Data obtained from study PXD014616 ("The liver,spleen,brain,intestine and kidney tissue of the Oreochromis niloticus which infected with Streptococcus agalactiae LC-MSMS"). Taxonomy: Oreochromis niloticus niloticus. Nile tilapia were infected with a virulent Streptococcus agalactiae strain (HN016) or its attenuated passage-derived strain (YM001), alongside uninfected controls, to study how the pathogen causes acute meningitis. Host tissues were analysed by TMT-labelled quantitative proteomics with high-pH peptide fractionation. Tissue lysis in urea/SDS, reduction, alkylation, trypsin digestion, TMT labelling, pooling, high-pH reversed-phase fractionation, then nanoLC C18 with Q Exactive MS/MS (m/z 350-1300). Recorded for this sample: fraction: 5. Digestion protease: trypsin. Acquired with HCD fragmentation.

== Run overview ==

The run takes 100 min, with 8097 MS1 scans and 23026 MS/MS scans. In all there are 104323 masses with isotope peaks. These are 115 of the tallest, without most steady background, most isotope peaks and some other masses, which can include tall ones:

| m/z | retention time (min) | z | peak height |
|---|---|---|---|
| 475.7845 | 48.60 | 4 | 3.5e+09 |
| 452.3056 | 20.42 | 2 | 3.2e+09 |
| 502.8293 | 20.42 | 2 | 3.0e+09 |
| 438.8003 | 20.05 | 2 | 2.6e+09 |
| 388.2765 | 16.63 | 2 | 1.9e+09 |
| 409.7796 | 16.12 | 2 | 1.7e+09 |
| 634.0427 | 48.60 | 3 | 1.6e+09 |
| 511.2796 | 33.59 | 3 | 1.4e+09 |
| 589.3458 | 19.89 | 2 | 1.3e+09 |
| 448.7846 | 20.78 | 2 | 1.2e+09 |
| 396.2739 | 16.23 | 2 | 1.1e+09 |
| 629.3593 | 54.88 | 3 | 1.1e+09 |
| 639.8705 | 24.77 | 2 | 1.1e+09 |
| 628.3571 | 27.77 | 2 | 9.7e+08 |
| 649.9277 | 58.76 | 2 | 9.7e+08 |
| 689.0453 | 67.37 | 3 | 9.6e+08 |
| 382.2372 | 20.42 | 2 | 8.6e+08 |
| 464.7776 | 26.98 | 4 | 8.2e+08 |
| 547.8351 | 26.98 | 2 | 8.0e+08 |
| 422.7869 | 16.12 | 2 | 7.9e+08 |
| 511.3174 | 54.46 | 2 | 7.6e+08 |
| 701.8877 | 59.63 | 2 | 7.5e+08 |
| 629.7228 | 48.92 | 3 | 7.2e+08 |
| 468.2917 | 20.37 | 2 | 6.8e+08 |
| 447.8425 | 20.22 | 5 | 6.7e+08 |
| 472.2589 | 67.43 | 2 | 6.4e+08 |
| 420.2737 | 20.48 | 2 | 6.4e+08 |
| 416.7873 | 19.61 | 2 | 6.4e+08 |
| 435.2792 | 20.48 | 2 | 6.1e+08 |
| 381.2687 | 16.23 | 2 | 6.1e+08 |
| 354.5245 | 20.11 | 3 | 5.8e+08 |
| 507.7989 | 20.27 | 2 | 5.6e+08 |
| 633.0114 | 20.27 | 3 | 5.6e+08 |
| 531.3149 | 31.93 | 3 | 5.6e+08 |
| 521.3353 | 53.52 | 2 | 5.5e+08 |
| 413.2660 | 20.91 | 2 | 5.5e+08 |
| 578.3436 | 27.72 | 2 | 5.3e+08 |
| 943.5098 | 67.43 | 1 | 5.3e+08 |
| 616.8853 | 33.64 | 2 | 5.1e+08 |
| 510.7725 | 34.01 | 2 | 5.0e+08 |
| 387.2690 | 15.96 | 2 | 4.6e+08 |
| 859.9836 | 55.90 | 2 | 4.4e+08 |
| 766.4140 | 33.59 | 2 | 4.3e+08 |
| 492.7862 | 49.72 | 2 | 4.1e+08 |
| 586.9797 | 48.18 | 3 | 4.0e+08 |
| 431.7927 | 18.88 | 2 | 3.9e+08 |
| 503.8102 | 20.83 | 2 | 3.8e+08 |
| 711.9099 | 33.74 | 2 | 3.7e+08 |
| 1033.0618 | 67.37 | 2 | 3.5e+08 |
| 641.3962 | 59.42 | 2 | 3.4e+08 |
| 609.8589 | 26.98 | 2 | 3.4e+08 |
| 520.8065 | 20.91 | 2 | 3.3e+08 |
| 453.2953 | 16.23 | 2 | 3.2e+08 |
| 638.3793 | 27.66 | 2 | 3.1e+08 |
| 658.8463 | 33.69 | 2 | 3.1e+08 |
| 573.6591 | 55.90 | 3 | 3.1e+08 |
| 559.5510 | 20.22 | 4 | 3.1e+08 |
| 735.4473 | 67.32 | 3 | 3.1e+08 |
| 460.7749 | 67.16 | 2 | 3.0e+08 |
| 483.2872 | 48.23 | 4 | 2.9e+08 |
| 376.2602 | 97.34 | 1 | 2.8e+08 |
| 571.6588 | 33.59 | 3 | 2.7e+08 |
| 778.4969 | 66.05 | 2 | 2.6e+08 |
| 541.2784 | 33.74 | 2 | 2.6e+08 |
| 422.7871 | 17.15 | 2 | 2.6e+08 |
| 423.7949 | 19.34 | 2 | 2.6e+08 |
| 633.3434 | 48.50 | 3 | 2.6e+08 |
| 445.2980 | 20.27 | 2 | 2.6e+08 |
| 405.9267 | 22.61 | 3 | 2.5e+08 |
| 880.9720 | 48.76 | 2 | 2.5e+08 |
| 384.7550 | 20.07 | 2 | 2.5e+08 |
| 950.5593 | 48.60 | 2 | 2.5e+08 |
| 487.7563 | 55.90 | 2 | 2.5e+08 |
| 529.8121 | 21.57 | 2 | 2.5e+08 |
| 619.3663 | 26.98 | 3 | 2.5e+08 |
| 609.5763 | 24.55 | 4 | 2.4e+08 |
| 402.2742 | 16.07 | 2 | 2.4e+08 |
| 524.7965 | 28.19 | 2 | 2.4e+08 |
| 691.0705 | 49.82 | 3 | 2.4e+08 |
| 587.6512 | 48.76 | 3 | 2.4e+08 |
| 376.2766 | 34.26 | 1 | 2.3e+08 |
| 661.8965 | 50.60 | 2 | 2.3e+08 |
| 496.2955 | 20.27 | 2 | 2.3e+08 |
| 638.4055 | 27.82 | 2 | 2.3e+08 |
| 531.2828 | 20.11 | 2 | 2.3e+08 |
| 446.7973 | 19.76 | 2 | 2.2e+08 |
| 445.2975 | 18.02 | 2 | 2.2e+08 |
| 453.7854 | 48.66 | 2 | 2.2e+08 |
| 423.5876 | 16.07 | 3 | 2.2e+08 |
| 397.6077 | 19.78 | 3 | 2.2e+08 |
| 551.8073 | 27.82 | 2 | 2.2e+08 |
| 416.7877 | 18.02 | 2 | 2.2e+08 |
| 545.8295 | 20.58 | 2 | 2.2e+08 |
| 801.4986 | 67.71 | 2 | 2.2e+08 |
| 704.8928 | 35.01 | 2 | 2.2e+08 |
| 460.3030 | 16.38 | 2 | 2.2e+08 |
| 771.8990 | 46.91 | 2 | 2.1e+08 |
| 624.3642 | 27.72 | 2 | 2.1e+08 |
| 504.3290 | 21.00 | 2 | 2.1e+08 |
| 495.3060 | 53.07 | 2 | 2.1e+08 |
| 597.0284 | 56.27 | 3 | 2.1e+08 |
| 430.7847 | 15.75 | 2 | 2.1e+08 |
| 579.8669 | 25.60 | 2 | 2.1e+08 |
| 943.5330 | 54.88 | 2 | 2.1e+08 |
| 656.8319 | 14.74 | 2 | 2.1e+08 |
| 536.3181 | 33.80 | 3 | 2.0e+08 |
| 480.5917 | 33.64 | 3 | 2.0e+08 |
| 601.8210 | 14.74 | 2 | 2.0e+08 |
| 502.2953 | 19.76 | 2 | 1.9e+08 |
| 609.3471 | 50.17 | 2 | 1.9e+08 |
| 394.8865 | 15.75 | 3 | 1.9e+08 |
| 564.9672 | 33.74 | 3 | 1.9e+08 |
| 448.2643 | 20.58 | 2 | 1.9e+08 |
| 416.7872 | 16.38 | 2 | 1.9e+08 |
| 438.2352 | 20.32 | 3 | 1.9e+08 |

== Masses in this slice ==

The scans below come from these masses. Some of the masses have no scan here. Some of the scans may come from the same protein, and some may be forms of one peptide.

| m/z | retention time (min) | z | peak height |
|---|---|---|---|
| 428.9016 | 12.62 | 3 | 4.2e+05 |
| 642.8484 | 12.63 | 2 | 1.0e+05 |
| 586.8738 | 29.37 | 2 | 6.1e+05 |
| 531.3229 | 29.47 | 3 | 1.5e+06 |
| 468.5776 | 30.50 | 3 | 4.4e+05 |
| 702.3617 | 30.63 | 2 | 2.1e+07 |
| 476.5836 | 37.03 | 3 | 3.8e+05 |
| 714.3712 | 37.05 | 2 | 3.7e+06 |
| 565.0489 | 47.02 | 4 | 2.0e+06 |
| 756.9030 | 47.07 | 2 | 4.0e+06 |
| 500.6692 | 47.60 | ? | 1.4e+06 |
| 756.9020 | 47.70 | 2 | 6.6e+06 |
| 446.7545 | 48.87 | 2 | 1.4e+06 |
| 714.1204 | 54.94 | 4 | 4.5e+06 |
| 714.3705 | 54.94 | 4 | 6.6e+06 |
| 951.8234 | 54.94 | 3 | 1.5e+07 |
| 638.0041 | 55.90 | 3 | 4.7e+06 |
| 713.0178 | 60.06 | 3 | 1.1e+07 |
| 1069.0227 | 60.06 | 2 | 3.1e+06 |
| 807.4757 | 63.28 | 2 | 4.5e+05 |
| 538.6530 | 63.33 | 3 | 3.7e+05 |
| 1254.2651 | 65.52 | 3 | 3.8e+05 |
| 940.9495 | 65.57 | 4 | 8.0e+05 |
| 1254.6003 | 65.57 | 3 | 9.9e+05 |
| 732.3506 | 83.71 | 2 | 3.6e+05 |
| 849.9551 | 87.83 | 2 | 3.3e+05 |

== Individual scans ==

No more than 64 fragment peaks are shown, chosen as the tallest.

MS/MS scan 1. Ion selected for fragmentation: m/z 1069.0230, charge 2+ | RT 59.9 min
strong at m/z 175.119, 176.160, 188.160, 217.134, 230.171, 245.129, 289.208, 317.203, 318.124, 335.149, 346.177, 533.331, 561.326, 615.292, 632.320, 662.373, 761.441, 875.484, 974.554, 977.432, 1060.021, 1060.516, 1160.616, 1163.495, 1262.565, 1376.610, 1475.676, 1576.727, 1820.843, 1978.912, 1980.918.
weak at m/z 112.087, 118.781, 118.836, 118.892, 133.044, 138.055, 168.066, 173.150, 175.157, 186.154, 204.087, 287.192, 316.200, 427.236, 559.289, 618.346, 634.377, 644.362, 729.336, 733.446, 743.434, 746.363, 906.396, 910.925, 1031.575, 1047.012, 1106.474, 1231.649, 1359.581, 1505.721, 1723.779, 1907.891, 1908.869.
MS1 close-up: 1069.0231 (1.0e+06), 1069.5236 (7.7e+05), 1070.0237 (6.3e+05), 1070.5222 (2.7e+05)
Peak assignments:
- y1+ +R, 175.119
- y2+ +C[Carbamidomethyl], 335.149
- y5+ +PSL, 632.320
- y6+ +N, 746.363
- y7+ +C[Carbamidomethyl], 906.396
- y8+ +A, 977.432
- y9+ +E, 1106.474
- y10+ +G, 1163.495
- y11+ +V, 1262.565
- y12+ +N, 1376.610
- y13+ +V, 1475.676
- y14+ +T, 1576.727
- y15+ +F, 1723.779
- y16+ +P, 1820.843
- y16++, 910.925
- b1+ +[TMT6plex]-S, 317.203
- b3+ +PF, 561.326
- b4+ +T, 662.373
- b5+ +V, 761.441
- b6+ +N, 875.484
- b7+ +V, 974.554
- b8+ +G, 1031.575
- b9+ +E, 1160.616
- b10+ +A, 1231.649
- b12+ +C[Carbamidomethyl]N, 1505.721
- y2-NH3+, 318.124
- y5-NH3+, 615.292
- y6-NH3+, 729.336
- y12-NH3+, 1359.581
- b4-H2O+, 644.362
- b5-H2O+, 743.434
- a1+, 289.208
- a3+, 533.331
- a4+, 634.377
- a5+, 733.446
- p-H2O++, 1060.021
- p-NH3++, 1060.516
- internal PF-CO, 217.134
- internal PF, 245.129
- internal PFT, 346.177
- internal PFTVN, 559.289
- imm. R-NH3, 112.087
- imm. C(cam), 133.044
- tag ion, 230.171
Putative IDs:
#1 [TMT6plex]-SPFTVNVGEAC[Carbamidomethyl]NPSLC[Carbamidomethyl]R, almost certain
From: Filamin A (flna, I3KN85)

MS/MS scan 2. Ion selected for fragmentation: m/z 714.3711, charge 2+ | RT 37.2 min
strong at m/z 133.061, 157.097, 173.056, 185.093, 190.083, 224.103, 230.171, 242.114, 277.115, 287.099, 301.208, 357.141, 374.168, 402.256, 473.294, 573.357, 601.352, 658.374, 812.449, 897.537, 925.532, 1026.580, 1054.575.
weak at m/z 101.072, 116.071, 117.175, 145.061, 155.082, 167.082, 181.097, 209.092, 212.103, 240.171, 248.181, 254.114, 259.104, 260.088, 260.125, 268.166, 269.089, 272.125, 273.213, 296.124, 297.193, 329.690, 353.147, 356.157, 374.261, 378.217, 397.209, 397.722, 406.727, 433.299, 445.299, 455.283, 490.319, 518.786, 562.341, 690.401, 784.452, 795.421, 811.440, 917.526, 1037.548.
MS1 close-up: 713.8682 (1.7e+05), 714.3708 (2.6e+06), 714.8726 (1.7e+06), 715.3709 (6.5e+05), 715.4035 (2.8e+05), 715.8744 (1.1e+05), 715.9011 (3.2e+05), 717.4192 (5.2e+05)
Peak assignments:
- y1+ +N, 133.061
- y2+ +G, 190.083
- y3+ +S, 277.115
- y4+ +P, 374.168
- b1+ +[TMT6plex]-A, 301.208
- b2+ +T, 402.256
- b3+ +A, 473.294
- b4+ +Q, 601.352
- b5+ +G, 658.374
- b7+ +PG, 812.449
- b8+ +L, 925.532
- b9+ +E, 1054.575
- y2-NH3+, 173.056
- y3-H2O+, 259.104
- y3-NH3+, 260.088
- y4-H2O+, 356.157
- y4-NH3+, 357.141
- b3-H2O+, 455.283
- b7-NH3+, 795.421
- b9-NH3+, 1037.548
- a1+, 273.213
- a2+, 374.261
- a3+, 445.299
- a4+, 573.357
- a7+, 784.452
- a8+, 897.537
- a9+, 1026.580
- internal SG, 145.061
- internal GP, 155.082
- internal PS-CO, 157.097
- internal PS-H2O, 167.082
- internal PS, 185.093
- internal GPG, 212.103
- internal PSG-H2O, 224.103
- internal PSG, 242.114
- internal PGL, 268.166
- internal PGLE, 397.209
- imm. Q, 101.072
- tag ion, 230.171
Putative IDs:
#1 [TMT6plex]-ATAQGPGLEPSGN, almost certain
From: Filamin A (flna, I3KN85)

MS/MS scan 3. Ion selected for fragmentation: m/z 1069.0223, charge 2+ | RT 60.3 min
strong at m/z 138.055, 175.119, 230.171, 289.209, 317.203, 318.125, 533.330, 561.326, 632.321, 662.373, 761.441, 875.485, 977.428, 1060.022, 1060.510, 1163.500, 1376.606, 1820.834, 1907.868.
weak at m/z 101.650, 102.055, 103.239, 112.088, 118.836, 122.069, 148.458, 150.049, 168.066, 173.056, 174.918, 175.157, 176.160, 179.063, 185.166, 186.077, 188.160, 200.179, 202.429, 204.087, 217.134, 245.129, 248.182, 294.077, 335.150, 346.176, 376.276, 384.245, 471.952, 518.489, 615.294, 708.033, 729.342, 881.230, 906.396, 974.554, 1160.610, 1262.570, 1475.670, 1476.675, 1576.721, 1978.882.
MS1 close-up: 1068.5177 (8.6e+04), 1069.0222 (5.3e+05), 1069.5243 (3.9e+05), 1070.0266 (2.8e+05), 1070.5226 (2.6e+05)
The same precursor as scan 1 and at about the same time. Shared peaks include scan 1's y7+, y8+, y10+, y11+, y12+, y13+, y14+ and y16+.
Peak assignments:
- y1+ +R, 175.119
- y2+ +C[Carbamidomethyl], 335.150
- y5+ +PSL, 632.321
- y7+ +C[Carbamidomethyl]N, 906.396
- y8+ +A, 977.428
- y10+ +GE, 1163.500
- y11+ +V, 1262.570
- y12+ +N, 1376.606
- y13+ +V, 1475.670
- y14+ +T, 1576.721
- y16+ +PF, 1820.834
- b1+ +[TMT6plex]-S, 317.203
- b3+ +PF, 561.326
- b4+ +T, 662.373
- b5+ +V, 761.441
- b6+ +N, 875.485
- b7+ +V, 974.554
- b9+ +GE, 1160.610
- y2-NH3+, 318.125
- y5-NH3+, 615.294
- y6-NH3+, 729.342
- a1+, 289.209
- a3+, 533.330
- p-H2O++, 1060.022
- p-NH3++, 1060.510
- internal PF-CO, 217.134
- internal PF, 245.129
- internal PFT, 346.176
- imm. E, 102.055
- imm. R-NH3, 112.088
- tag ion, 230.171
- y13+ isotope, 1476.675
Putative IDs:
#1 [TMT6plex]-SPFTVNVGEAC[Carbamidomethyl]NPSLC[Carbamidomethyl]R, almost certain
From: Filamin A (flna, I3KN85)

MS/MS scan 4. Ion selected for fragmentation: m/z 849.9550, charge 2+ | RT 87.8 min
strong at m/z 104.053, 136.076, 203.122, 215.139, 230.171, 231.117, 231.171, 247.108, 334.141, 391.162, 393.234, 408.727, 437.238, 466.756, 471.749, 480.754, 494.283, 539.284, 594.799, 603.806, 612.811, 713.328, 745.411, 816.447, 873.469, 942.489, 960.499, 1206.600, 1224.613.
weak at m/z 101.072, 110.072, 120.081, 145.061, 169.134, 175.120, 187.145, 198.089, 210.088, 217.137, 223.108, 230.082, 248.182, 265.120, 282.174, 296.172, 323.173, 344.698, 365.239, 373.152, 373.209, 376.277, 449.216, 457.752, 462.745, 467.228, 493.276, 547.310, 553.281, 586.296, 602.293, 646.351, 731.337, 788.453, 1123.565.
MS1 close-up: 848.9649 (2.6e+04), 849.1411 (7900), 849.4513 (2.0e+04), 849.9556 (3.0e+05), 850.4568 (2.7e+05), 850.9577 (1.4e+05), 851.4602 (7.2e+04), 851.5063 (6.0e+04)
Peak assignments:
- y2+ +VL, 231.171
- b1+ +[TMT6plex]-Y, 393.234
- b2+ +T, 494.283
- b5+ +PPG, 745.411
- b6+ +A, 816.447
- b7+ +G, 873.469
- b8+ +S, 960.499
- b9+ +Y, 1123.565
- b10+ +T, 1224.613
- b8-H2O+, 942.489
- b10-H2O+, 1206.600
- a1+, 365.239
- a6+, 788.453
- internal GS, 145.061
- internal TI-CO, 187.145
- internal MV-CO, 203.122
- internal TI, 215.139
- internal MV, 231.117
- internal YT-H2O, 247.108
- internal YT, 265.120
- internal PPGA, 323.173
- internal PPGAGS, 467.228
- imm. M, 104.053
- imm. Y, 136.076
- tag ion, 230.171
Putative IDs:
#1 [TMT6plex]-YTPPGAGSYTIMVL, almost certain
From: Filamin A (flna, I3KN85)

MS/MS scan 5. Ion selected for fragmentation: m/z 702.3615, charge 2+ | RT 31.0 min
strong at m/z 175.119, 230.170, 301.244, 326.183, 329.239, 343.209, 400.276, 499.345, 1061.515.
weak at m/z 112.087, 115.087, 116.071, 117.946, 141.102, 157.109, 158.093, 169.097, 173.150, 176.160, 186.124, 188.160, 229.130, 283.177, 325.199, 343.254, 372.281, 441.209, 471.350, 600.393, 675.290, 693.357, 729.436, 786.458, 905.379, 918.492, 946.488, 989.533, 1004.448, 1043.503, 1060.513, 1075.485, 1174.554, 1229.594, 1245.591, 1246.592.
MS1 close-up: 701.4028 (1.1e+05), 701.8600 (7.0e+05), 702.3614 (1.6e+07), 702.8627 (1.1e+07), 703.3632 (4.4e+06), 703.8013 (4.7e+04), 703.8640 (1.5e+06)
Peak assignments:
- y1+ +R, 175.119
- y3+ +PA, 343.209
- y6+ +GC[Carbamidomethyl]D, 675.290
- y8+ +TE, 905.379
- y9+ +V, 1004.448
- y10+ +A, 1075.485
- b1+ +[TMT6plex]-V, 329.239
- b2+ +A, 400.276
- b3+ +V, 499.345
- b4+ +T, 600.393
- b5+ +E, 729.436
- b6+ +G, 786.458
- b7+ +C[Carbamidomethyl], 946.488
- b8+ +D, 1061.515
- y1-H2O+, 157.109
- y1-NH3+, 158.093
- y2-NH3+, 229.130
- y3-H2O+, 325.199
- y3-NH3+, 326.183
- y4-NH3+, 441.209
- b8-H2O+, 1043.503
- a1+, 301.244
- a2+, 372.281
- a3+, 471.350
- a7+, 918.492
- p-H2O++, 693.357
- internal PA-CO, 141.102
- internal PA, 169.097
- imm. R-NH3, 112.087
- tag ion, 230.170
Putative IDs:
#1 [TMT6plex]-VAVTEGC[Carbamidomethyl]DPAR, almost certain
From: Filamin A (flna, I3KN85)

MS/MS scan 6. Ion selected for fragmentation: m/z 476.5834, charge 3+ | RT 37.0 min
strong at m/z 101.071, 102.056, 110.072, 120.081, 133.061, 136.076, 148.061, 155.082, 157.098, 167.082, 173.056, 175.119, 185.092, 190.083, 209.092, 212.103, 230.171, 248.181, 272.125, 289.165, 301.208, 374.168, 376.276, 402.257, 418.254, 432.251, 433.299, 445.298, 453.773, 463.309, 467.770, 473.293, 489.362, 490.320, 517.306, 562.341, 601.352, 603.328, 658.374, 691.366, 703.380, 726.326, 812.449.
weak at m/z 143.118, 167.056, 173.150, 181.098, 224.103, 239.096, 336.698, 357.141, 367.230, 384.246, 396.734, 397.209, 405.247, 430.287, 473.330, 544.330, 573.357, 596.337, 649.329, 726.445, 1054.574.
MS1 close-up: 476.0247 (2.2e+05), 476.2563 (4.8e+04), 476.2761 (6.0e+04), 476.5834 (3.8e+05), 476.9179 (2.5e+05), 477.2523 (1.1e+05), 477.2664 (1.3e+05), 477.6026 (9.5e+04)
The same neutral mass as scan 2, in a different charge state and at about the same time. The peaks in common include scan 2's b3+, b4+, b5+, b7+, b9+, y1+, y2+ and y4+.
Peak assignments:
- y1+ +N, 133.061
- y2+ +G, 190.083
- y4+ +PS, 374.168
- b1+ +[TMT6plex]-A, 301.208
- b2+ +T, 402.257
- b3+ +A, 473.293
- b4+ +Q, 601.352
- b5+ +G, 658.374
- b7+ +PG, 812.449
- b9+ +LE, 1054.574
- y2-NH3+, 173.056
- y4-NH3+, 357.141
- b2-H2O+, 384.246
- a3+, 445.298
- a4+, 573.357
- internal GPG, 212.103
- internal PGLE, 397.209
- imm. Q, 101.071
- imm. E, 102.056
- tag ion, 230.171
Putative IDs:
#1 [TMT6plex]-ATAQGPGLEPSGN, almost certain
From: Filamin A (flna, I3KN85)

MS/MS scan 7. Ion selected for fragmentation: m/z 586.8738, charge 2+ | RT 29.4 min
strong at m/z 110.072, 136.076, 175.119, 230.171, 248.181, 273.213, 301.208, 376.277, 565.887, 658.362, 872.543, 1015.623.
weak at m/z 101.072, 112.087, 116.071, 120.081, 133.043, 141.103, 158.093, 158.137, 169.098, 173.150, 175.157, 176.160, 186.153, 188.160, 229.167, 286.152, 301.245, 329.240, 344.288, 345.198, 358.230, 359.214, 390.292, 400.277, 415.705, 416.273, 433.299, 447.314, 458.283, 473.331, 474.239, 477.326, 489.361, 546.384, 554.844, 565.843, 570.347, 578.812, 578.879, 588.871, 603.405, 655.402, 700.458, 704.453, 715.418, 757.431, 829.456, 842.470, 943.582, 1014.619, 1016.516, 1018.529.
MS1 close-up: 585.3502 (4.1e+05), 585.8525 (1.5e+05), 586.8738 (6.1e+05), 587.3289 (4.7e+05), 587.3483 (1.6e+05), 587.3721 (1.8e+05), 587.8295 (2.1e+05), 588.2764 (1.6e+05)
Peak assignments:
- y1+ +K[TMT6plex], 376.277
- y2+ +A, 447.314
- y3+ +V, 546.384
- y4+ +G, 603.405
- y5+ +P, 700.458
- b1+ +[TMT6plex]-V, 329.240
- b2+ +S, 416.273
- b4+ +GP, 570.347
- a1+, 301.245
- tag ion, 230.171
Putative IDs:
#1 [TMT6plex]-VSGPGVAK[TMT6plex], highly likely
From: Filamin A (flna, I3KN85)

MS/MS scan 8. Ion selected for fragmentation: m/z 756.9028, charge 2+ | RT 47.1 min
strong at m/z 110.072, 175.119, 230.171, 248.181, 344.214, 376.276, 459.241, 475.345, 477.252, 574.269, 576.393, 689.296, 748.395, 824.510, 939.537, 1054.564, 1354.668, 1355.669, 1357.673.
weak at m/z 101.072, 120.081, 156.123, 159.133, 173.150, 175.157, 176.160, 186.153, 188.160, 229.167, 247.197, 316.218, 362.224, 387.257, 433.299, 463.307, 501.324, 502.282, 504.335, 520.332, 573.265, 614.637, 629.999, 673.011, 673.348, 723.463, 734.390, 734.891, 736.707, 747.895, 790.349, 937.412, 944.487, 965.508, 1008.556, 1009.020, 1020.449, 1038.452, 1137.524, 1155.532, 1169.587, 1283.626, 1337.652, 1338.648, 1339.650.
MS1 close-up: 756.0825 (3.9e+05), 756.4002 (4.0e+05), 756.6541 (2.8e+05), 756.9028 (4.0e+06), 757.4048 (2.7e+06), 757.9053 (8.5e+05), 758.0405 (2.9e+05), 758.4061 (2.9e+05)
Peak assignments:
- y1+ +K[TMT6plex], 376.276
- y2+ +V, 475.345
- y3+ +T, 576.393
- y4+ +F, 723.463
- y5+ +T, 824.510
- y6+ +D, 939.537
- y7+ +N[Deamidated], 1054.564
- y8+ +D, 1169.587
- b1+ +[TMT6plex]-N, 344.214
- b2+ +D, 459.241
- b3+ +N[Deamidated], 574.269
- b4+ +D, 689.296
- b5+ +T, 790.349
- b6+ +F, 937.412
- b7+ +T, 1038.452
- b8+ +V, 1137.524
- b7-H2O+, 1020.449
- a1+, 316.218
- p-H2O++, 747.895
- p-NH3++, 748.395
- imm. F, 120.081
- tag ion, 230.171
Putative IDs:
#1 [TMT6plex]-NDN[Deamidated]DTFTVK[TMT6plex], almost certain
From: Filamin A (flna, I3KN85)

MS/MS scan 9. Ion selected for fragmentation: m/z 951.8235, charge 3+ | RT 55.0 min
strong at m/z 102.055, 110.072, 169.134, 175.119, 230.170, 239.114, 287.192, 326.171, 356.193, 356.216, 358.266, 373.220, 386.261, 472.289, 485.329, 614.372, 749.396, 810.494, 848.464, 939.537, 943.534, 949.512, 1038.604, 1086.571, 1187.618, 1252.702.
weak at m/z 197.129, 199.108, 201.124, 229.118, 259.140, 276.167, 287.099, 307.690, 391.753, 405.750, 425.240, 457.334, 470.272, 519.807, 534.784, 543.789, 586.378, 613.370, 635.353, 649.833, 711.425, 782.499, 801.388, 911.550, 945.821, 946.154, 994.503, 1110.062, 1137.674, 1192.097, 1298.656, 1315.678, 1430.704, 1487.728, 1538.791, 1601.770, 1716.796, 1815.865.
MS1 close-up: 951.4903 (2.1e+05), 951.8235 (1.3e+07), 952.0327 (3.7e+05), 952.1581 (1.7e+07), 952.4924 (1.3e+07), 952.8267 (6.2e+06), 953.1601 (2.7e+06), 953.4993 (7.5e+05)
Peak assignments:
- y1+ +R, 175.119
- y2+ +T, 276.167
- y3+ +P, 373.220
- y4+ +V, 472.289
- y5+ +Y, 635.353
- y6+ +N, 749.396
- y7+ +V, 848.464
- y8+ +T, 949.512
- y9+ +H, 1086.571
- y9++, 543.789
- y10+ +T, 1187.618
- y11+ +Q, 1315.678
- y12+ +D, 1430.704
- y13+ +G, 1487.728
- y14+ +N, 1601.770
- y14++, 801.388
- y15+ +D, 1716.796
- y16+ +V, 1815.865
- b1+ +[TMT6plex]-G, 287.192
- b2+ +V, 386.261
- b3+ +V, 485.329
- b4+ +E, 614.372
- b5+ +P, 711.425
- b6+ +V, 810.494
- b7+ +E, 939.537
- b8+ +V, 1038.604
- b9+ +V, 1137.674
- b10+ +D, 1252.702
- b13+ +NGD, 1538.791
- b19++, 1110.062
- y2-NH3+, 259.140
- y3-NH3+, 356.193
- y9-H2O++, 534.784
- y11-NH3+, 1298.656
- y11-NH3++, 649.833
- b17-H2O++, 994.503
- a2+, 358.266
- a3+, 457.334
- a4+, 586.378
- a6+, 782.499
- p-H2O+++, 945.821
- p-NH3+++, 946.154
- internal PV-CO, 169.134
- internal PV, 197.129
- internal PT, 199.108
- internal TV, 201.124
- internal VE, 229.118
- internal TH, 239.114
- internal DNG, 287.099
- internal VEP, 326.171
- internal VVEP, 425.240
- imm. E, 102.055
- imm. H, 110.072
- tag ion, 230.170
Putative IDs:
#1 [TMT6plex]-GVVEPVEVVDNGDQTHTVNYVPTR, almost certain
From: Filamin A (flna, I3KN85)

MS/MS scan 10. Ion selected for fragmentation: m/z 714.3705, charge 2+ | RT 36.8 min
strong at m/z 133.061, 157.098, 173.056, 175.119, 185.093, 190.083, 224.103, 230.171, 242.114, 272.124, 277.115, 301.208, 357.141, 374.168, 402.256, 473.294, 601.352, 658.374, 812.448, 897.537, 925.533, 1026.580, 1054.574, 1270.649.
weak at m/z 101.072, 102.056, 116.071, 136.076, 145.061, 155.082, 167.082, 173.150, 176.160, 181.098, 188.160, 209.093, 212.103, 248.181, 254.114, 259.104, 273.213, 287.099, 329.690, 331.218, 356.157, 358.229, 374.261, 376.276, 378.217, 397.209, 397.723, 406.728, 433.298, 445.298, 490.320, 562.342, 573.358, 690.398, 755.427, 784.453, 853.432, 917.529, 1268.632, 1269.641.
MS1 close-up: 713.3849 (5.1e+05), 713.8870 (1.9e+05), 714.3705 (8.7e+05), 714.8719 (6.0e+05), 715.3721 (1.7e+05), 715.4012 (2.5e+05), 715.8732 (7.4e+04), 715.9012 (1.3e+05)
Same precursor as scan 2 and at about the same time. The peaks in common include scan 2's b5+, b7+, b8+, b9+, y1+, y2+, y3+ and y4+.
Peak assignments:
- y1+ +N, 133.061
- y2+ +G, 190.083
- y3+ +S, 277.115
- y4+ +P, 374.168
- b1+ +[TMT6plex]-A, 301.208
- b2+ +T, 402.256
- b3+ +A, 473.294
- b4+ +Q, 601.352
- b5+ +G, 658.374
- b6+ +P, 755.427
- b7+ +G, 812.448
- b8+ +L, 925.533
- b9+ +E, 1054.574
- y2-NH3+, 173.056
- y3-H2O+, 259.104
- y4-H2O+, 356.157
- y4-NH3+, 357.141
- a1+, 273.213
- a2+, 374.261
- a3+, 445.298
- a4+, 573.358
- a7+, 784.453
- a8+, 897.537
- a9+, 1026.580
- internal SG, 145.061
- internal GP, 155.082
- internal PS-CO, 157.098
- internal PS-H2O, 167.082
- internal PS, 185.093
- internal GPG, 212.103
- internal PSG-H2O, 224.103
- internal PSG, 242.114
- internal PGLE, 397.209
- imm. Q, 101.072
- imm. E, 102.056
- tag ion, 230.171
Putative IDs:
#1 [TMT6plex]-ATAQGPGLEPSGN, almost certain
From: Filamin A (flna, I3KN85)

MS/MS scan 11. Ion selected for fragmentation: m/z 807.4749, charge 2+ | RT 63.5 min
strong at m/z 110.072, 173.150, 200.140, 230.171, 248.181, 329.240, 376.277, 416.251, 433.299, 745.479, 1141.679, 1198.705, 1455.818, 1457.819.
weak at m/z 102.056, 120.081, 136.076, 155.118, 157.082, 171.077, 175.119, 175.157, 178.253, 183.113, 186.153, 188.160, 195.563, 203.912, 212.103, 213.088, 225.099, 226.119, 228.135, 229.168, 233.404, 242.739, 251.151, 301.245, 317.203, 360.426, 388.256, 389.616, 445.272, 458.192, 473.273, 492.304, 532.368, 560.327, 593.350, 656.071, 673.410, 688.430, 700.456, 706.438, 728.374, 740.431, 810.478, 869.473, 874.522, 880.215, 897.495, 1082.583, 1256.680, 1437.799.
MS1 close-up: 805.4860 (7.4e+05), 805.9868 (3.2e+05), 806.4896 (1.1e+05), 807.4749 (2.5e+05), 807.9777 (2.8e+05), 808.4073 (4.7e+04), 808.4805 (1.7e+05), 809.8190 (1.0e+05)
Peak assignments:
- y1+ +K[TMT6plex], 376.277
- y2+ +G, 433.299
- y3+ +V, 532.368
- y6+ +GGV, 745.479
- y7+ +E, 874.522
- y10+ +PGL, 1141.679
- y11+ +G, 1198.705
- b1+ +[TMT6plex]-W, 416.251
- b2+ +G, 473.273
- b5+ +PGL, 740.431
- b6+ +E, 869.473
- b9+ +GGV, 1082.583
- a1+, 388.256
- a2+, 445.272
- internal GPG, 212.103
- imm. E, 102.056
- tag ion, 230.171
Putative IDs:
#1 [TMT6plex]-WGPGLEGGVVGK[TMT6plex], almost certain
From: Filamin A (flna, I3KN85)

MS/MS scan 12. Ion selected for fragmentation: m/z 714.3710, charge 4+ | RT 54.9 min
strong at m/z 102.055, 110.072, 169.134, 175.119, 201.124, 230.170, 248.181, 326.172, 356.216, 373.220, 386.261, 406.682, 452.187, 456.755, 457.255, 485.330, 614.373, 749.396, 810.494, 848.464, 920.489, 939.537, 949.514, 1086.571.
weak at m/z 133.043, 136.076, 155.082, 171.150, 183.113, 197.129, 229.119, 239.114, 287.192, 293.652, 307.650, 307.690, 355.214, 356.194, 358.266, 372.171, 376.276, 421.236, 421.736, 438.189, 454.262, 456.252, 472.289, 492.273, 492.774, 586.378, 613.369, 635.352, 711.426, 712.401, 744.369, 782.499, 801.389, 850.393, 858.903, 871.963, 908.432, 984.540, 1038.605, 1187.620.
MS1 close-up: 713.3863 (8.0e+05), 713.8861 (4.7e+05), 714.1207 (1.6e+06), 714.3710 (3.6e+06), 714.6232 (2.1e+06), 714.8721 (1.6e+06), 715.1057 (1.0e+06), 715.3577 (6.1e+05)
Peak assignments:
- y1+ +R, 175.119
- y3+ +PT, 373.220
- y4+ +V, 472.289
- y5+ +Y, 635.352
- y6+ +N, 749.396
- y7+ +V, 848.464
- y8+ +T, 949.514
- y9+ +H, 1086.571
- y10+ +T, 1187.620
- y13++ +GDQ, 744.369
- y14++ +N, 801.389
- y15++ +D, 858.903
- y16++ +V, 908.432
- b1+ +[TMT6plex]-G, 287.192
- b2+ +V, 386.261
- b3+ +V, 485.330
- b4+ +E, 614.373
- b5+ +P, 711.426
- b6+ +V, 810.494
- b7+ +E, 939.537
- b8+ +V, 1038.605
- y3-H2O+, 355.214
- y3-NH3+, 356.194
- y15-NH3++, 850.393
- a2+, 358.266
- a4+, 586.378
- a6+, 782.499
- internal PV-CO, 169.134
- internal TV-H2O, 183.113
- internal PV, 197.129
- internal TV, 201.124
- internal VE, 229.119
- internal TH, 239.114
- internal VEP, 326.172
- imm. E, 102.055
- imm. H, 110.072
- imm. Y, 136.076
- tag ion, 230.170
Putative IDs:
#1 [TMT6plex]-GVVEPVEVVDNGDQTHTVNYVPTR selected as M+1, almost certain
From: Filamin A (flna, I3KN85)

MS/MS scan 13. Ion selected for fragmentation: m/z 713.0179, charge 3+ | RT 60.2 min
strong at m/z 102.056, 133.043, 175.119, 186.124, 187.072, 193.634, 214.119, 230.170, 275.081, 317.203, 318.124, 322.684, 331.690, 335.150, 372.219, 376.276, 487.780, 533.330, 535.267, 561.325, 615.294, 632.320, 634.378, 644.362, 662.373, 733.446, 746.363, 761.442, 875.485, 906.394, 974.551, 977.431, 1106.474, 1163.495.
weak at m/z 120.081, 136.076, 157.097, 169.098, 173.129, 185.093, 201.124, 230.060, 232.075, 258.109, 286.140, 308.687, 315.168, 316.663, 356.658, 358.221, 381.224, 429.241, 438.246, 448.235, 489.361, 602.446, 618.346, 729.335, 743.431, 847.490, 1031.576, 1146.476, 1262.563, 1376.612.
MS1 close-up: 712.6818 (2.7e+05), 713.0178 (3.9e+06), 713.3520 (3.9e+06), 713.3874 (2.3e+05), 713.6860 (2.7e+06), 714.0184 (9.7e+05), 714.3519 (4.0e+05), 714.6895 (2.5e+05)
Same neutral mass as scan 1, at another charge and at about the same time. Recurring here: that scan's y5+, y6+, y7+, y8+, y9+, y10+, y11+ and y12+.
Peak assignments:
- y1+ +R, 175.119
- y2+ +C[Carbamidomethyl], 335.150
- y3+ +L, 448.235
- y4+ +S, 535.267
- y5+ +P, 632.320
- y5++, 316.663
- y6+ +N, 746.363
- y7+ +C[Carbamidomethyl], 906.394
- y8+ +A, 977.431
- y9+ +E, 1106.474
- y10+ +G, 1163.495
- y11+ +V, 1262.563
- y12+ +N, 1376.612
- b1+ +[TMT6plex]-S, 317.203
- b3+ +PF, 561.325
- b4+ +T, 662.373
- b5+ +V, 761.442
- b6+ +N, 875.485
- b7+ +V, 974.551
- b8+ +G, 1031.576
- y2-NH3+, 318.124
- y5-NH3+, 615.294
- y6-NH3+, 729.335
- y10-NH3+, 1146.476
- b4-H2O+, 644.362
- b5-H2O+, 743.431
- a3+, 533.330
- a4+, 634.378
- a5+, 733.446
- a6+, 847.490
- internal VG, 157.097
- internal TV-CO, 173.129
- internal PS, 185.093
- internal VN-CO, 186.124
- internal GE, 187.072
- internal TV, 201.124
- internal VN, 214.119
- internal AC[Carbamidomethyl], 232.075
- internal GEA, 258.109
- internal C[Carbamidomethyl]N, 275.081
- internal VGE, 286.140
- internal TVN, 315.168
- imm. E, 102.056
- imm. F, 120.081
- imm. C(cam), 133.043
- tag ion, 230.170
Putative IDs:
#1 [TMT6plex]-SPFTVNVGEAC[Carbamidomethyl]NPSLC[Carbamidomethyl]R, almost certain
From: Filamin A (flna, I3KN85)

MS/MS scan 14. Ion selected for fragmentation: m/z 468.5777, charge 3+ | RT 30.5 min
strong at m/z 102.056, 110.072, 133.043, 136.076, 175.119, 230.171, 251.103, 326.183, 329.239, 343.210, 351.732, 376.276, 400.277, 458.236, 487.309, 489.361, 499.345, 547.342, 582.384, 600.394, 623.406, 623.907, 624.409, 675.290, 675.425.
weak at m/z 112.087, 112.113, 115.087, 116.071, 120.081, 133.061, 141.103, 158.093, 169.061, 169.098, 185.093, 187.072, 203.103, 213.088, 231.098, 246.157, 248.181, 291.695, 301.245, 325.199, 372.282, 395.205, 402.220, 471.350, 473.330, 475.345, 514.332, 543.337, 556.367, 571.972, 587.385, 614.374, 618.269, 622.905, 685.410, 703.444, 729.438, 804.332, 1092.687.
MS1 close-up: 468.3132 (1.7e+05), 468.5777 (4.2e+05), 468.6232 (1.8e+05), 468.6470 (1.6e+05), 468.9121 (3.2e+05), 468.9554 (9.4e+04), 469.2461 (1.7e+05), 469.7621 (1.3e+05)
The same neutral mass as scan 5, in a different charge state and at about the same time. Recurring here: that scan's b1+, b2+, b3+, b4+, b5+, y1+, y3+ and y6+.
Peak assignments:
- y1+ +R, 175.119
- y2+ +A, 246.157
- y3+ +P, 343.210
- y4+ +D, 458.236
- y5+ +C[Carbamidomethyl], 618.269
- y6+ +G, 675.290
- y7+ +E, 804.332
- b1+ +[TMT6plex]-V, 329.239
- b2+ +A, 400.277
- b3+ +V, 499.345
- b4+ +T, 600.394
- b5+ +E, 729.438
- y1-NH3+, 158.093
- y3-H2O+, 325.199
- y3-NH3+, 326.183
- b4-H2O+, 582.384
- a1+, 301.245
- a2+, 372.282
- a3+, 471.350
- internal PA-CO, 141.103
- internal EG-H2O, 169.061
- internal PA, 169.098
- internal DP-CO, 185.093
- internal EG, 187.072
- internal TE-CO, 203.103
- internal DP, 213.088
- internal TE, 231.098
- imm. E, 102.056
- imm. R-NH3, 112.087
- imm. C(cam), 133.043
- tag ion, 230.171
Putative IDs:
#1 [TMT6plex]-VAVTEGC[Carbamidomethyl]DPAR, almost certain
From: Filamin A (flna, I3KN85)

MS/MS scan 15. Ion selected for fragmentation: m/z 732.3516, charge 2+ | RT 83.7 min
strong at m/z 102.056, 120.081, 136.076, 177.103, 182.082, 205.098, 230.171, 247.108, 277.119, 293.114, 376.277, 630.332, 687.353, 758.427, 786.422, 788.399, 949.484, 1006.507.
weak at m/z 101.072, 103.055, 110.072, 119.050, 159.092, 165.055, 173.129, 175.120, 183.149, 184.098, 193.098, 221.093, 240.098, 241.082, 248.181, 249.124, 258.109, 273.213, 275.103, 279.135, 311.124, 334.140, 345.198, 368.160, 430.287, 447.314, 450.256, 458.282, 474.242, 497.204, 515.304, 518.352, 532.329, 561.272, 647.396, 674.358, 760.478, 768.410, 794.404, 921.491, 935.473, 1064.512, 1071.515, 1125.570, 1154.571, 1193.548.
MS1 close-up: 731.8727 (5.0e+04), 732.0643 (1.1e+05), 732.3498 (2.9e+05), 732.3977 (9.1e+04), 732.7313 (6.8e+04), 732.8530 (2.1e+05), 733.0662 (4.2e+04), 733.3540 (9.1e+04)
Peak assignments:
- y1+ +Y, 182.082
- y2+ +E, 311.124
- b1+ +[TMT6plex]-D, 345.198
- b2+ +L, 458.282
- b3+ +G, 515.304
- b4+ +D, 630.332
- b5+ +G, 687.353
- b6+ +V, 786.422
- b7+ +Y, 949.484
- b8+ +G, 1006.507
- y2-H2O+, 293.114
- y4-H2O+, 497.204
- b6-H2O+, 768.410
- a2+, 430.287
- a6+, 758.427
- a7+, 921.491
- internal GF-CO, 177.103
- internal YG-CO, 193.098
- internal GF, 205.098
- internal YG, 221.093
- internal FE-CO, 249.124
- internal FE, 277.119
- internal GFE, 334.140
- internal YGF, 368.160
- imm. E, 102.056
- imm. F, 120.081
- imm. Y, 136.076
- tag ion, 230.171
Putative IDs:
#1 [TMT6plex]-DLGDGVYGFEY, almost certain
From: Filamin A (flna, I3KN85)

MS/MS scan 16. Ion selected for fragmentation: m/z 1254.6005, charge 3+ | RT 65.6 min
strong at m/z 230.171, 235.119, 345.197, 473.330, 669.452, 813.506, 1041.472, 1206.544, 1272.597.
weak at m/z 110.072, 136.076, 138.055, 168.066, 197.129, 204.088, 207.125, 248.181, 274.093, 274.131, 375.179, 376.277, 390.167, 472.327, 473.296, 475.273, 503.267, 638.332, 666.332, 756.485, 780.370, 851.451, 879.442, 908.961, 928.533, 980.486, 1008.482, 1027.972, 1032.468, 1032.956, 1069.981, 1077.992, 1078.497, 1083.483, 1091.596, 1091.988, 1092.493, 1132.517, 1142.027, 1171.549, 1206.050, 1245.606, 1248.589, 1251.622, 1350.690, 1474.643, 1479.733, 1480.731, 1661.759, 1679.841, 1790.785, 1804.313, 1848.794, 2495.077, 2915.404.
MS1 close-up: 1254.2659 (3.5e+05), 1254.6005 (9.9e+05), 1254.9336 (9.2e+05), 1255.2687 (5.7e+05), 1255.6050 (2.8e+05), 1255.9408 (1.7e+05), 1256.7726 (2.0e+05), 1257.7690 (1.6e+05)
Peak assignments:
- y1+ +K[TMT6plex], 376.277
- y2+ +P, 473.330
- y4+ +PV, 669.452
- y5+ +S, 756.485
- y6+ +G, 813.506
- y7+ +D, 928.533
- y8+ +Y, 1091.596
- y9+ +C[Carbamidomethyl], 1251.622
- y10+ +V, 1350.690
- y11+ +E, 1479.733
- y13+ +TV, 1679.841
- y14++ +H, 908.961
- b1+ +[TMT6plex]-D, 345.197
- b3+ +GT, 503.267
- b4+ +Y, 666.332
- b5+ +N, 780.370
- b6+ +V, 879.442
- b7+ +E, 1008.482
- b8+ +Y, 1171.549
- b9+ +T, 1272.597
- b12+ +PYE, 1661.759
- b13+ +E, 1790.785
- b16++ +GPH, 1041.472
- b17++ +T, 1091.988
- b19++ +VE, 1206.050
- b23++, 1474.643
- b16-H2O++, 1032.468
- b16-NH3++, 1032.956
- b17-NH3++, 1083.483
- b18-H2O++, 1132.517
- a3+, 475.273
- a4+, 638.332
- a6+, 851.451
- a7+, 980.486
- p-NH3+++, 1248.589
- internal PV, 197.129
- internal PH-CO, 207.125
- internal PH, 235.119
- internal PYE, 390.167
- imm. H, 110.072
- imm. Y, 136.076
- tag ion, 230.171
- b17++ isotope, 1092.493
- b19++ isotope, 1206.544
- y11+ isotope, 1480.731
Putative IDs:
#1 [TMT6plex]-DGTYNVEYTPYEEGPHTVEVC[Carbamidomethyl]YDGSPVPK[TMT6plex] selected as M+1, almost certain
From: Filamin A (flna, I3KN85)

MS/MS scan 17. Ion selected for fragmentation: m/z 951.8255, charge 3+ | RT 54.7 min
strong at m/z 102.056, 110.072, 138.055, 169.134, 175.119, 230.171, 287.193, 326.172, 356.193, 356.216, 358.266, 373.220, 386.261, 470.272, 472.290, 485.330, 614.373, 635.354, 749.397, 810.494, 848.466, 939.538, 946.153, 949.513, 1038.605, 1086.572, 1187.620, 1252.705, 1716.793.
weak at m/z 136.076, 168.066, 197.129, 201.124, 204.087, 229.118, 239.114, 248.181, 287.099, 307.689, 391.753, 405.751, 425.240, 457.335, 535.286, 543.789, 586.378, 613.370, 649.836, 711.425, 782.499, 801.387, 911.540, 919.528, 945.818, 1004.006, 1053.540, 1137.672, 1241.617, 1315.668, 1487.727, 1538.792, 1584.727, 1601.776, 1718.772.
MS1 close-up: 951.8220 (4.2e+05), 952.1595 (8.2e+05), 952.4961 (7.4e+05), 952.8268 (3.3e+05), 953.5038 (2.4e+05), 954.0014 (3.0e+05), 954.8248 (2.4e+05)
Same precursor as scan 9 and at about the same time. Recurring here: that scan's y9+, y9++, y10+, y11+, y13+, y14+, y14++ and y15+.
Peak assignments:
- y1+ +R, 175.119
- y3+ +PT, 373.220
- y4+ +V, 472.290
- y5+ +Y, 635.354
- y6+ +N, 749.397
- y7+ +V, 848.466
- y8+ +T, 949.513
- y9+ +H, 1086.572
- y9++, 543.789
- y10+ +T, 1187.620
- y11+ +Q, 1315.668
- y13+ +GD, 1487.727
- y14+ +N, 1601.776
- y14++, 801.387
- y15+ +D, 1716.793
- b1+ +[TMT6plex]-G, 287.193
- b2+ +V, 386.261
- b3+ +V, 485.330
- b4+ +E, 614.373
- b5+ +P, 711.425
- b6+ +V, 810.494
- b7+ +E, 939.538
- b8+ +V, 1038.605
- b9+ +V, 1137.672
- b10+ +D, 1252.705
- b13+ +NGD, 1538.792
- y3-NH3+, 356.193
- y11-NH3++, 649.836
- a2+, 358.266
- a3+, 457.335
- a4+, 586.378
- a6+, 782.499
- a7+, 911.540
- p-H2O+++, 945.818
- p-NH3+++, 946.153
- internal PV-CO, 169.134
- internal PV, 197.129
- internal TV, 201.124
- internal VE, 229.118
- internal TH, 239.114
- internal DNG, 287.099
- internal VEP, 326.172
- internal VVEP, 425.240
- imm. E, 102.056
- imm. H, 110.072
- imm. Y, 136.076
- tag ion, 230.171
Putative IDs:
#1 [TMT6plex]-GVVEPVEVVDNGDQTHTVNYVPTR, almost certain
From: Filamin A (flna, I3KN85)

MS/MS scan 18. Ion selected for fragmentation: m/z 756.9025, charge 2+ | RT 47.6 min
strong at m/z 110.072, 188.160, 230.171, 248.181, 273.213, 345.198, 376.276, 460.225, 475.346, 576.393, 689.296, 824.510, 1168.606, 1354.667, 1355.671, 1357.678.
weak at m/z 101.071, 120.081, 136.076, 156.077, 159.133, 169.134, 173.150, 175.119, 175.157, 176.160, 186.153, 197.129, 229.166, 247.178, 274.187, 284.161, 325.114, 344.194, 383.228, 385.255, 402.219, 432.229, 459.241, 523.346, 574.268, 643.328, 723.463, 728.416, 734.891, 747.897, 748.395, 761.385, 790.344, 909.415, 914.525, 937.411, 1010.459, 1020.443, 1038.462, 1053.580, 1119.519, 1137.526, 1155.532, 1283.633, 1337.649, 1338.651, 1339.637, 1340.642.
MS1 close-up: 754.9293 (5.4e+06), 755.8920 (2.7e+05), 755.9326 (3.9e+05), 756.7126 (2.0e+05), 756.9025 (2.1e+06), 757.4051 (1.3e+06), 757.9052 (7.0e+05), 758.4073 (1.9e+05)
The same precursor as scan 8. A modification may sit on another residue here, which would move the fragments between the two sites. The peaks in common include that scan's b6+, b7+, b8+, y1+, y2+, y3+, y4+ and y5+.
Peak assignments:
- y1+ +K[TMT6plex], 376.276
- y2+ +V, 475.346
- y3+ +T, 576.393
- y4+ +F, 723.463
- y5+ +T, 824.510
- y7+ +ND, 1053.580
- y8+ +D, 1168.606
- b1+ +[TMT6plex]-N[Deamidated], 345.198
- b2+ +D, 460.225
- b3+ +N, 574.268
- b4+ +D, 689.296
- b5+ +T, 790.344
- b6+ +F, 937.411
- b7+ +T, 1038.462
- b8+ +V, 1137.526
- b7-H2O+, 1020.443
- b8-H2O+, 1119.519
- a2+, 432.229
- a6+, 909.415
- a7+, 1010.459
- p-H2O++, 747.897
- p-NH3++, 748.395
- imm. F, 120.081
- tag ion, 230.171
Putative IDs:
#1 [TMT6plex]-N[Deamidated]DNDTFTVK[TMT6plex], almost certain
From: Filamin A (flna, I3KN85)

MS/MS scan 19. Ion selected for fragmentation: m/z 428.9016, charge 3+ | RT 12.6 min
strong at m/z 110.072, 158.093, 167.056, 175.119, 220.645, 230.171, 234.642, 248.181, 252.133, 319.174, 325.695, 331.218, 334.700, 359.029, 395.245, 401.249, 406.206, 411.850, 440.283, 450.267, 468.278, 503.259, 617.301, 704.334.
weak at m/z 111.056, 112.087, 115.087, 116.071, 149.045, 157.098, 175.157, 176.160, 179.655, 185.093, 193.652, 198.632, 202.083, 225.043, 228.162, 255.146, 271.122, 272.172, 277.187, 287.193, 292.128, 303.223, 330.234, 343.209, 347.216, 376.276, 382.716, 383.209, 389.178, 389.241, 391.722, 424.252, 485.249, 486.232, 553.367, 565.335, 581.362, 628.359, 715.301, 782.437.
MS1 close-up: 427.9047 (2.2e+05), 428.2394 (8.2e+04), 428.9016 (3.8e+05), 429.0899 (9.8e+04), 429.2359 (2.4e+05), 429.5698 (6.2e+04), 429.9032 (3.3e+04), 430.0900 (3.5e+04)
Peak assignments:
- y1+ +R, 175.119
- y3+ +GS, 319.174
- y4+ +S, 406.206
- y5+ +P, 503.259
- y5++, 252.133
- y6+ +N, 617.301
- y7+ +S, 704.334
- b1+ +[TMT6plex]-T, 331.218
- b2+ +H, 468.278
- b2++, 234.642
- b3+ +I, 581.362
- b4++ +S, 334.700
- b5+ +N, 782.437
- b5++, 391.722
- y1-NH3+, 158.093
- y4-NH3+, 389.178
- y5-H2O+, 485.249
- y5-NH3+, 486.232
- b2-H2O+, 450.267
- b4-H2O++, 325.695
- b5-H2O++, 382.716
- b5-NH3++, 383.209
- a1+, 303.223
- a2+, 440.283
- a3+, 553.367
- internal PS-CO, 157.098
- internal PS, 185.093
- internal SN, 202.083
- imm. H, 110.072
- imm. R-NH3, 112.087
- tag ion, 230.171
Putative IDs:
#1 [TMT6plex]-THISNPSGSR, almost certain
From: Filamin A (flna, I3KN85)

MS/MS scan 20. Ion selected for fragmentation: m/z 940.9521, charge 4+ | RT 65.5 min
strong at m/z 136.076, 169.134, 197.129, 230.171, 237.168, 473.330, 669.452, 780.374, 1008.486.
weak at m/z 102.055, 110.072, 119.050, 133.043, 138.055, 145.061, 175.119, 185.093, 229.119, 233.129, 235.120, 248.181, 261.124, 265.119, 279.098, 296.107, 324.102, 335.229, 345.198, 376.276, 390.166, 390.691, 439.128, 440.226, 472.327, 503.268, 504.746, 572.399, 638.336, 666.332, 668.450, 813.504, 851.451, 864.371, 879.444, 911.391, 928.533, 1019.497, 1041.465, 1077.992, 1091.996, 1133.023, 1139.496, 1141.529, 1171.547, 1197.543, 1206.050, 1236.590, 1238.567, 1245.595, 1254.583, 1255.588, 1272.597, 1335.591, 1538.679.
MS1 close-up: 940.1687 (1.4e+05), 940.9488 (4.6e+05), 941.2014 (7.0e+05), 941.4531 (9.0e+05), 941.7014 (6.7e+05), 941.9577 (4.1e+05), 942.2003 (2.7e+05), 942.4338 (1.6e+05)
Peak assignments:
- y1+ +K[TMT6plex], 376.276
- y2+ +P, 473.330
- y2++, 237.168
- y3+ +V, 572.399
- y4+ +P, 669.452
- y4++, 335.229
- y6+ +GS, 813.504
- y7+ +D, 928.533
- b1+ +[TMT6plex]-D, 345.198
- b3+ +GT, 503.268
- b4+ +Y, 666.332
- b5+ +N, 780.374
- b6+ +V, 879.444
- b7+ +E, 1008.486
- b8+ +Y, 1171.547
- b9+ +T, 1272.597
- b16++, 1041.465
- b17++ +T, 1091.996
- b18++ +V, 1141.529
- b19++ +E, 1206.050
- b20++ +V, 1255.588
- b21++ +C[Carbamidomethyl], 1335.591
- y20-NH3++, 1236.590
- b9-H2O+, 1254.583
- b18-NH3++, 1133.023
- b19-NH3++, 1197.543
- a4+, 638.336
- a6+, 851.451
- internal GS, 145.061
- internal PV-CO, 169.134
- internal SP, 185.093
- internal PV, 197.129
- internal VE, 229.119
- internal PY-CO, 233.129
- internal PH, 235.120
- internal PY, 261.124
- internal TY, 265.119
- internal YD, 279.098
- internal C[Carbamidomethyl]Y-CO, 296.107
- internal C[Carbamidomethyl]Y, 324.102
- internal PYE, 390.166
- internal C[Carbamidomethyl]YD, 439.128
- imm. E, 102.055
- imm. H, 110.072
- imm. C(cam), 133.043
- imm. Y, 136.076
- tag ion, 230.171
Putative IDs:
#1 [TMT6plex]-DGTYNVEYTPYEEGPHTVEVC[Carbamidomethyl]YDGSPVPK[TMT6plex], almost certain
From: Filamin A (flna, I3KN85)

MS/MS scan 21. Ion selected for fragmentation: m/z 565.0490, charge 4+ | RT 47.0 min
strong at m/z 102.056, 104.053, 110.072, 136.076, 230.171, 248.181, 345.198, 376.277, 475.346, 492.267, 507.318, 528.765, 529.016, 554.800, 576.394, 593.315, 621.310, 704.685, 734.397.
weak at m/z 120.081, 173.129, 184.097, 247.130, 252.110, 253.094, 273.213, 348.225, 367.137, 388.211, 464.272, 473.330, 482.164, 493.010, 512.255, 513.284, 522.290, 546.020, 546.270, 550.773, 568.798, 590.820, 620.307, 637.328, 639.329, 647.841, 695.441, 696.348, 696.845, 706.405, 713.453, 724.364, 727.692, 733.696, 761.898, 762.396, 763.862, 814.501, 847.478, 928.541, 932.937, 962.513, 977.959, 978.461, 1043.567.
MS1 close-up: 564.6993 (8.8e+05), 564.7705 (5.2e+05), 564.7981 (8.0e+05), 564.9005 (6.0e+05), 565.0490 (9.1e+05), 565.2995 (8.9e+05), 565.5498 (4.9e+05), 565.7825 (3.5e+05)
Peak assignments:
- y1+ +K[TMT6plex], 376.277
- y2+ +V, 475.346
- y3+ +T, 576.394
- y4+ +H, 713.453
- y5+ +T, 814.501
- y6+ +N, 928.541
- y7+ +D, 1043.567
- y7++, 522.290
- y8++ +H, 590.820
- y9++ +N, 647.841
- y11++ +IN[Deamidated], 761.898
- b1+ +[TMT6plex]-D, 345.198
- b2+ +F, 492.267
- b3+ +E, 621.310
- b4+ +I, 734.397
- b5+ +I, 847.478
- b6+ +N[Deamidated], 962.513
- y4-H2O+, 695.441
- y4-H2O++, 348.225
- y7-H2O++, 513.284
- y9-NH3++, 639.329
- y10-H2O++, 696.348
- y10-NH3++, 696.845
- b11-NH3++, 763.862
- a2+, 464.272
- a3+, 593.315
- internal NH, 252.110
- internal HD, 253.094
- internal N[Deamidated]NH, 367.137
- internal N[Deamidated]NHD, 482.164
- imm. E, 102.056
- imm. H, 110.072
- imm. F, 120.081
- tag ion, 230.171
- y11++ isotope, 762.396
Putative IDs:
#1 [TMT6plex]-DFEIIN[Deamidated]NHDNTHTVK[TMT6plex] selected as M+1, highly likely
From: Filamin A (flna, I3KN85)

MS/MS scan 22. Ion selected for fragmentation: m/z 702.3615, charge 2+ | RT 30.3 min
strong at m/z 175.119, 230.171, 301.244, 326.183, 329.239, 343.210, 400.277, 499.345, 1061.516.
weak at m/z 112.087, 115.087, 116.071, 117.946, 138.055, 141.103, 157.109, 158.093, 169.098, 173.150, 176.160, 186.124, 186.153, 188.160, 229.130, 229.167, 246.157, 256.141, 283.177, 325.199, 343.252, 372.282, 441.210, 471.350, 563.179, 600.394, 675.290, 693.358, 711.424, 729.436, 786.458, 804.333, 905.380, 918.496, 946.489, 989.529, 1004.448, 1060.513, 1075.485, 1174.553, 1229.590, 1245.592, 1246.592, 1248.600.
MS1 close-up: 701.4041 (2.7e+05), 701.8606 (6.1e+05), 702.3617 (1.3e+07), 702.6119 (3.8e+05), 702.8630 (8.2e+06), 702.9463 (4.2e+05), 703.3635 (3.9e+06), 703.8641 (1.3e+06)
Same precursor as scan 5. The peaks in common include that scan's b7+, b8+, y1+, y3+, y6+, y8+, y9+ and y10+.
Peak assignments:
- y1+ +R, 175.119
- y2+ +A, 246.157
- y3+ +P, 343.210
- y6+ +GC[Carbamidomethyl]D, 675.290
- y7+ +E, 804.333
- y8+ +T, 905.380
- y9+ +V, 1004.448
- y10+ +A, 1075.485
- b1+ +[TMT6plex]-V, 329.239
- b2+ +A, 400.277
- b3+ +V, 499.345
- b4+ +T, 600.394
- b5+ +E, 729.436
- b6+ +G, 786.458
- b7+ +C[Carbamidomethyl], 946.489
- b8+ +D, 1061.516
- y1-H2O+, 157.109
- y1-NH3+, 158.093
- y2-NH3+, 229.130
- y3-H2O+, 325.199
- y3-NH3+, 326.183
- y4-NH3+, 441.210
- b5-H2O+, 711.424
- a1+, 301.244
- a2+, 372.282
- a3+, 471.350
- a7+, 918.496
- p-H2O++, 693.358
- internal PA-CO, 141.103
- internal PA, 169.098
- imm. R-NH3, 112.087
- tag ion, 230.171
Putative IDs:
#1 [TMT6plex]-VAVTEGC[Carbamidomethyl]DPAR, almost certain
From: Filamin A (flna, I3KN85)

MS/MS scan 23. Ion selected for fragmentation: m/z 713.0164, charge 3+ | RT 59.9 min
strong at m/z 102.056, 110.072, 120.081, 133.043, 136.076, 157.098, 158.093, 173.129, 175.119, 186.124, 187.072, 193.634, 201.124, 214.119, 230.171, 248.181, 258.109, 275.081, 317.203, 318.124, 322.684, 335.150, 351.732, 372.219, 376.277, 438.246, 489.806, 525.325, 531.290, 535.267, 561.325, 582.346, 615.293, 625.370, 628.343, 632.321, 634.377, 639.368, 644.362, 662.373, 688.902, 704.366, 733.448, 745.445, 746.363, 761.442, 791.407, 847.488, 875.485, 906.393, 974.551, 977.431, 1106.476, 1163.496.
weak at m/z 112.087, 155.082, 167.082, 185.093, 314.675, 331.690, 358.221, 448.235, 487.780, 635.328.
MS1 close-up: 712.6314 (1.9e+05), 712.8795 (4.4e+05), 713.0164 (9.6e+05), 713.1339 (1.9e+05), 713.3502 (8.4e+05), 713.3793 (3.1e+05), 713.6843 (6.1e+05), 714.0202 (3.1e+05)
The same neutral mass as scan 3, in a different charge state and at about the same time. Recurring here: that scan's b6+, b7+, y1+, y2+, y5+, y7+, y8+ and y10+.
Peak assignments:
- y1+ +R, 175.119
- y2+ +C[Carbamidomethyl], 335.150
- y3+ +L, 448.235
- y4+ +S, 535.267
- y5+ +P, 632.321
- y6+ +N, 746.363
- y7+ +C[Carbamidomethyl], 906.393
- y8+ +A, 977.431
- y9+ +E, 1106.476
- y10+ +G, 1163.496
- b1+ +[TMT6plex]-S, 317.203
- b3+ +PF, 561.325
- b4+ +T, 662.373
- b5+ +V, 761.442
- b6+ +N, 875.485
- b7+ +V, 974.551
- y1-NH3+, 158.093
- y2-NH3+, 318.124
- y5-NH3+, 615.293
- b4-H2O+, 644.362
- a4+, 634.377
- a5+, 733.448
- a6+, 847.488
- internal VG, 157.098
- internal PS-H2O, 167.082
- internal TV-CO, 173.129
- internal PS, 185.093
- internal VN-CO, 186.124
- internal GE, 187.072
- internal TV, 201.124
- internal VN, 214.119
- internal GEA, 258.109
- internal C[Carbamidomethyl]N, 275.081
- imm. E, 102.056
- imm. R-NH3, 112.087
- imm. F, 120.081
- imm. C(cam), 133.043
- tag ion, 230.171
Putative IDs:
#1 [TMT6plex]-SPFTVNVGEAC[Carbamidomethyl]NPSLC[Carbamidomethyl]R, almost certain
From: Filamin A (flna, I3KN85)

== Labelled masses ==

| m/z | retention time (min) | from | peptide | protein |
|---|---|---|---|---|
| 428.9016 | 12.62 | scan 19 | [TMT6plex]-THISNPSGSR | flna |
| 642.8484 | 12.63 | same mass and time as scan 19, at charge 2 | [TMT6plex]-THISNPSGSR | flna |
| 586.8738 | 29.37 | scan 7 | [TMT6plex]-VSGPGVAK[TMT6plex] | flna |
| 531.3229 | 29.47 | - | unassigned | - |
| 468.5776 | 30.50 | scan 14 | [TMT6plex]-VAVTEGC[Carbamidomethyl]DPAR | flna |
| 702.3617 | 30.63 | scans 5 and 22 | [TMT6plex]-VAVTEGC[Carbamidomethyl]DPAR | flna |
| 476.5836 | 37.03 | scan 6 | [TMT6plex]-ATAQGPGLEPSGN | flna |
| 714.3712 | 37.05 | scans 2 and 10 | [TMT6plex]-ATAQGPGLEPSGN | flna |
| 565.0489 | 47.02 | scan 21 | [TMT6plex]-DFEIIN[Deamidated]NHDNTHTVK[TMT6plex] selected as M+1 | flna |
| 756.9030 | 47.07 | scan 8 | [TMT6plex]-NDN[Deamidated]DTFTVK[TMT6plex] | flna |
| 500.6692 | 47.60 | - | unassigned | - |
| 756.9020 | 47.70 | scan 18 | [TMT6plex]-N[Deamidated]DNDTFTVK[TMT6plex] | flna |
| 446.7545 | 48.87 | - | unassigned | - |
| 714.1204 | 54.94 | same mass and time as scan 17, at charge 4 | [TMT6plex]-GVVEPVEVVDNGDQTHTVNYVPTR | flna |
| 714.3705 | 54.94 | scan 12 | [TMT6plex]-GVVEPVEVVDNGDQTHTVNYVPTR selected as M+1 | flna |
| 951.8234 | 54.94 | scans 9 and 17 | [TMT6plex]-GVVEPVEVVDNGDQTHTVNYVPTR | flna |
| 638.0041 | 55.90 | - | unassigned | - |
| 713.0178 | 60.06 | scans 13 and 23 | [TMT6plex]-SPFTVNVGEAC[Carbamidomethyl]NPSLC[Carbamidomethyl]R | flna |
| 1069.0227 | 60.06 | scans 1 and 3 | [TMT6plex]-SPFTVNVGEAC[Carbamidomethyl]NPSLC[Carbamidomethyl]R | flna |
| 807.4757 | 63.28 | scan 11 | [TMT6plex]-WGPGLEGGVVGK[TMT6plex] | flna |
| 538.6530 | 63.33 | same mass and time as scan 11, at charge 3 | [TMT6plex]-WGPGLEGGVVGK[TMT6plex] | flna |
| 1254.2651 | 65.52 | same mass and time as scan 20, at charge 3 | [TMT6plex]-DGTYNVEYTPYEEGPHTVEVC[Carbamidomethyl]YDGSPVPK[TMT6plex] | flna |
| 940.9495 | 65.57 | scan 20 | [TMT6plex]-DGTYNVEYTPYEEGPHTVEVC[Carbamidomethyl]YDGSPVPK[TMT6plex] | flna |
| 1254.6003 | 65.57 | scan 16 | [TMT6plex]-DGTYNVEYTPYEEGPHTVEVC[Carbamidomethyl]YDGSPVPK[TMT6plex] selected as M+1 | flna |
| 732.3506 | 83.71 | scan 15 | [TMT6plex]-DLGDGVYGFEY | flna |
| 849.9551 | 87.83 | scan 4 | [TMT6plex]-YTPPGAGSYTIMVL | flna |

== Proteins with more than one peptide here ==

- Scans 1, 2, 3, 4, 5, 6, 7, 8, 9, 10, 11, 12, 13, 14, 15, 16, 17, 18, 19, 20, 21, 22 and 23: 12 peptides of Filamin A (flna, I3KN85). These scans cover residues 384-396, 468-484, 533-543, 583-594, 776-783, 831-853, 924-938, 1204-1213, 1223-1251, 1256-1266 and 1400-1423 of its 2502 residues.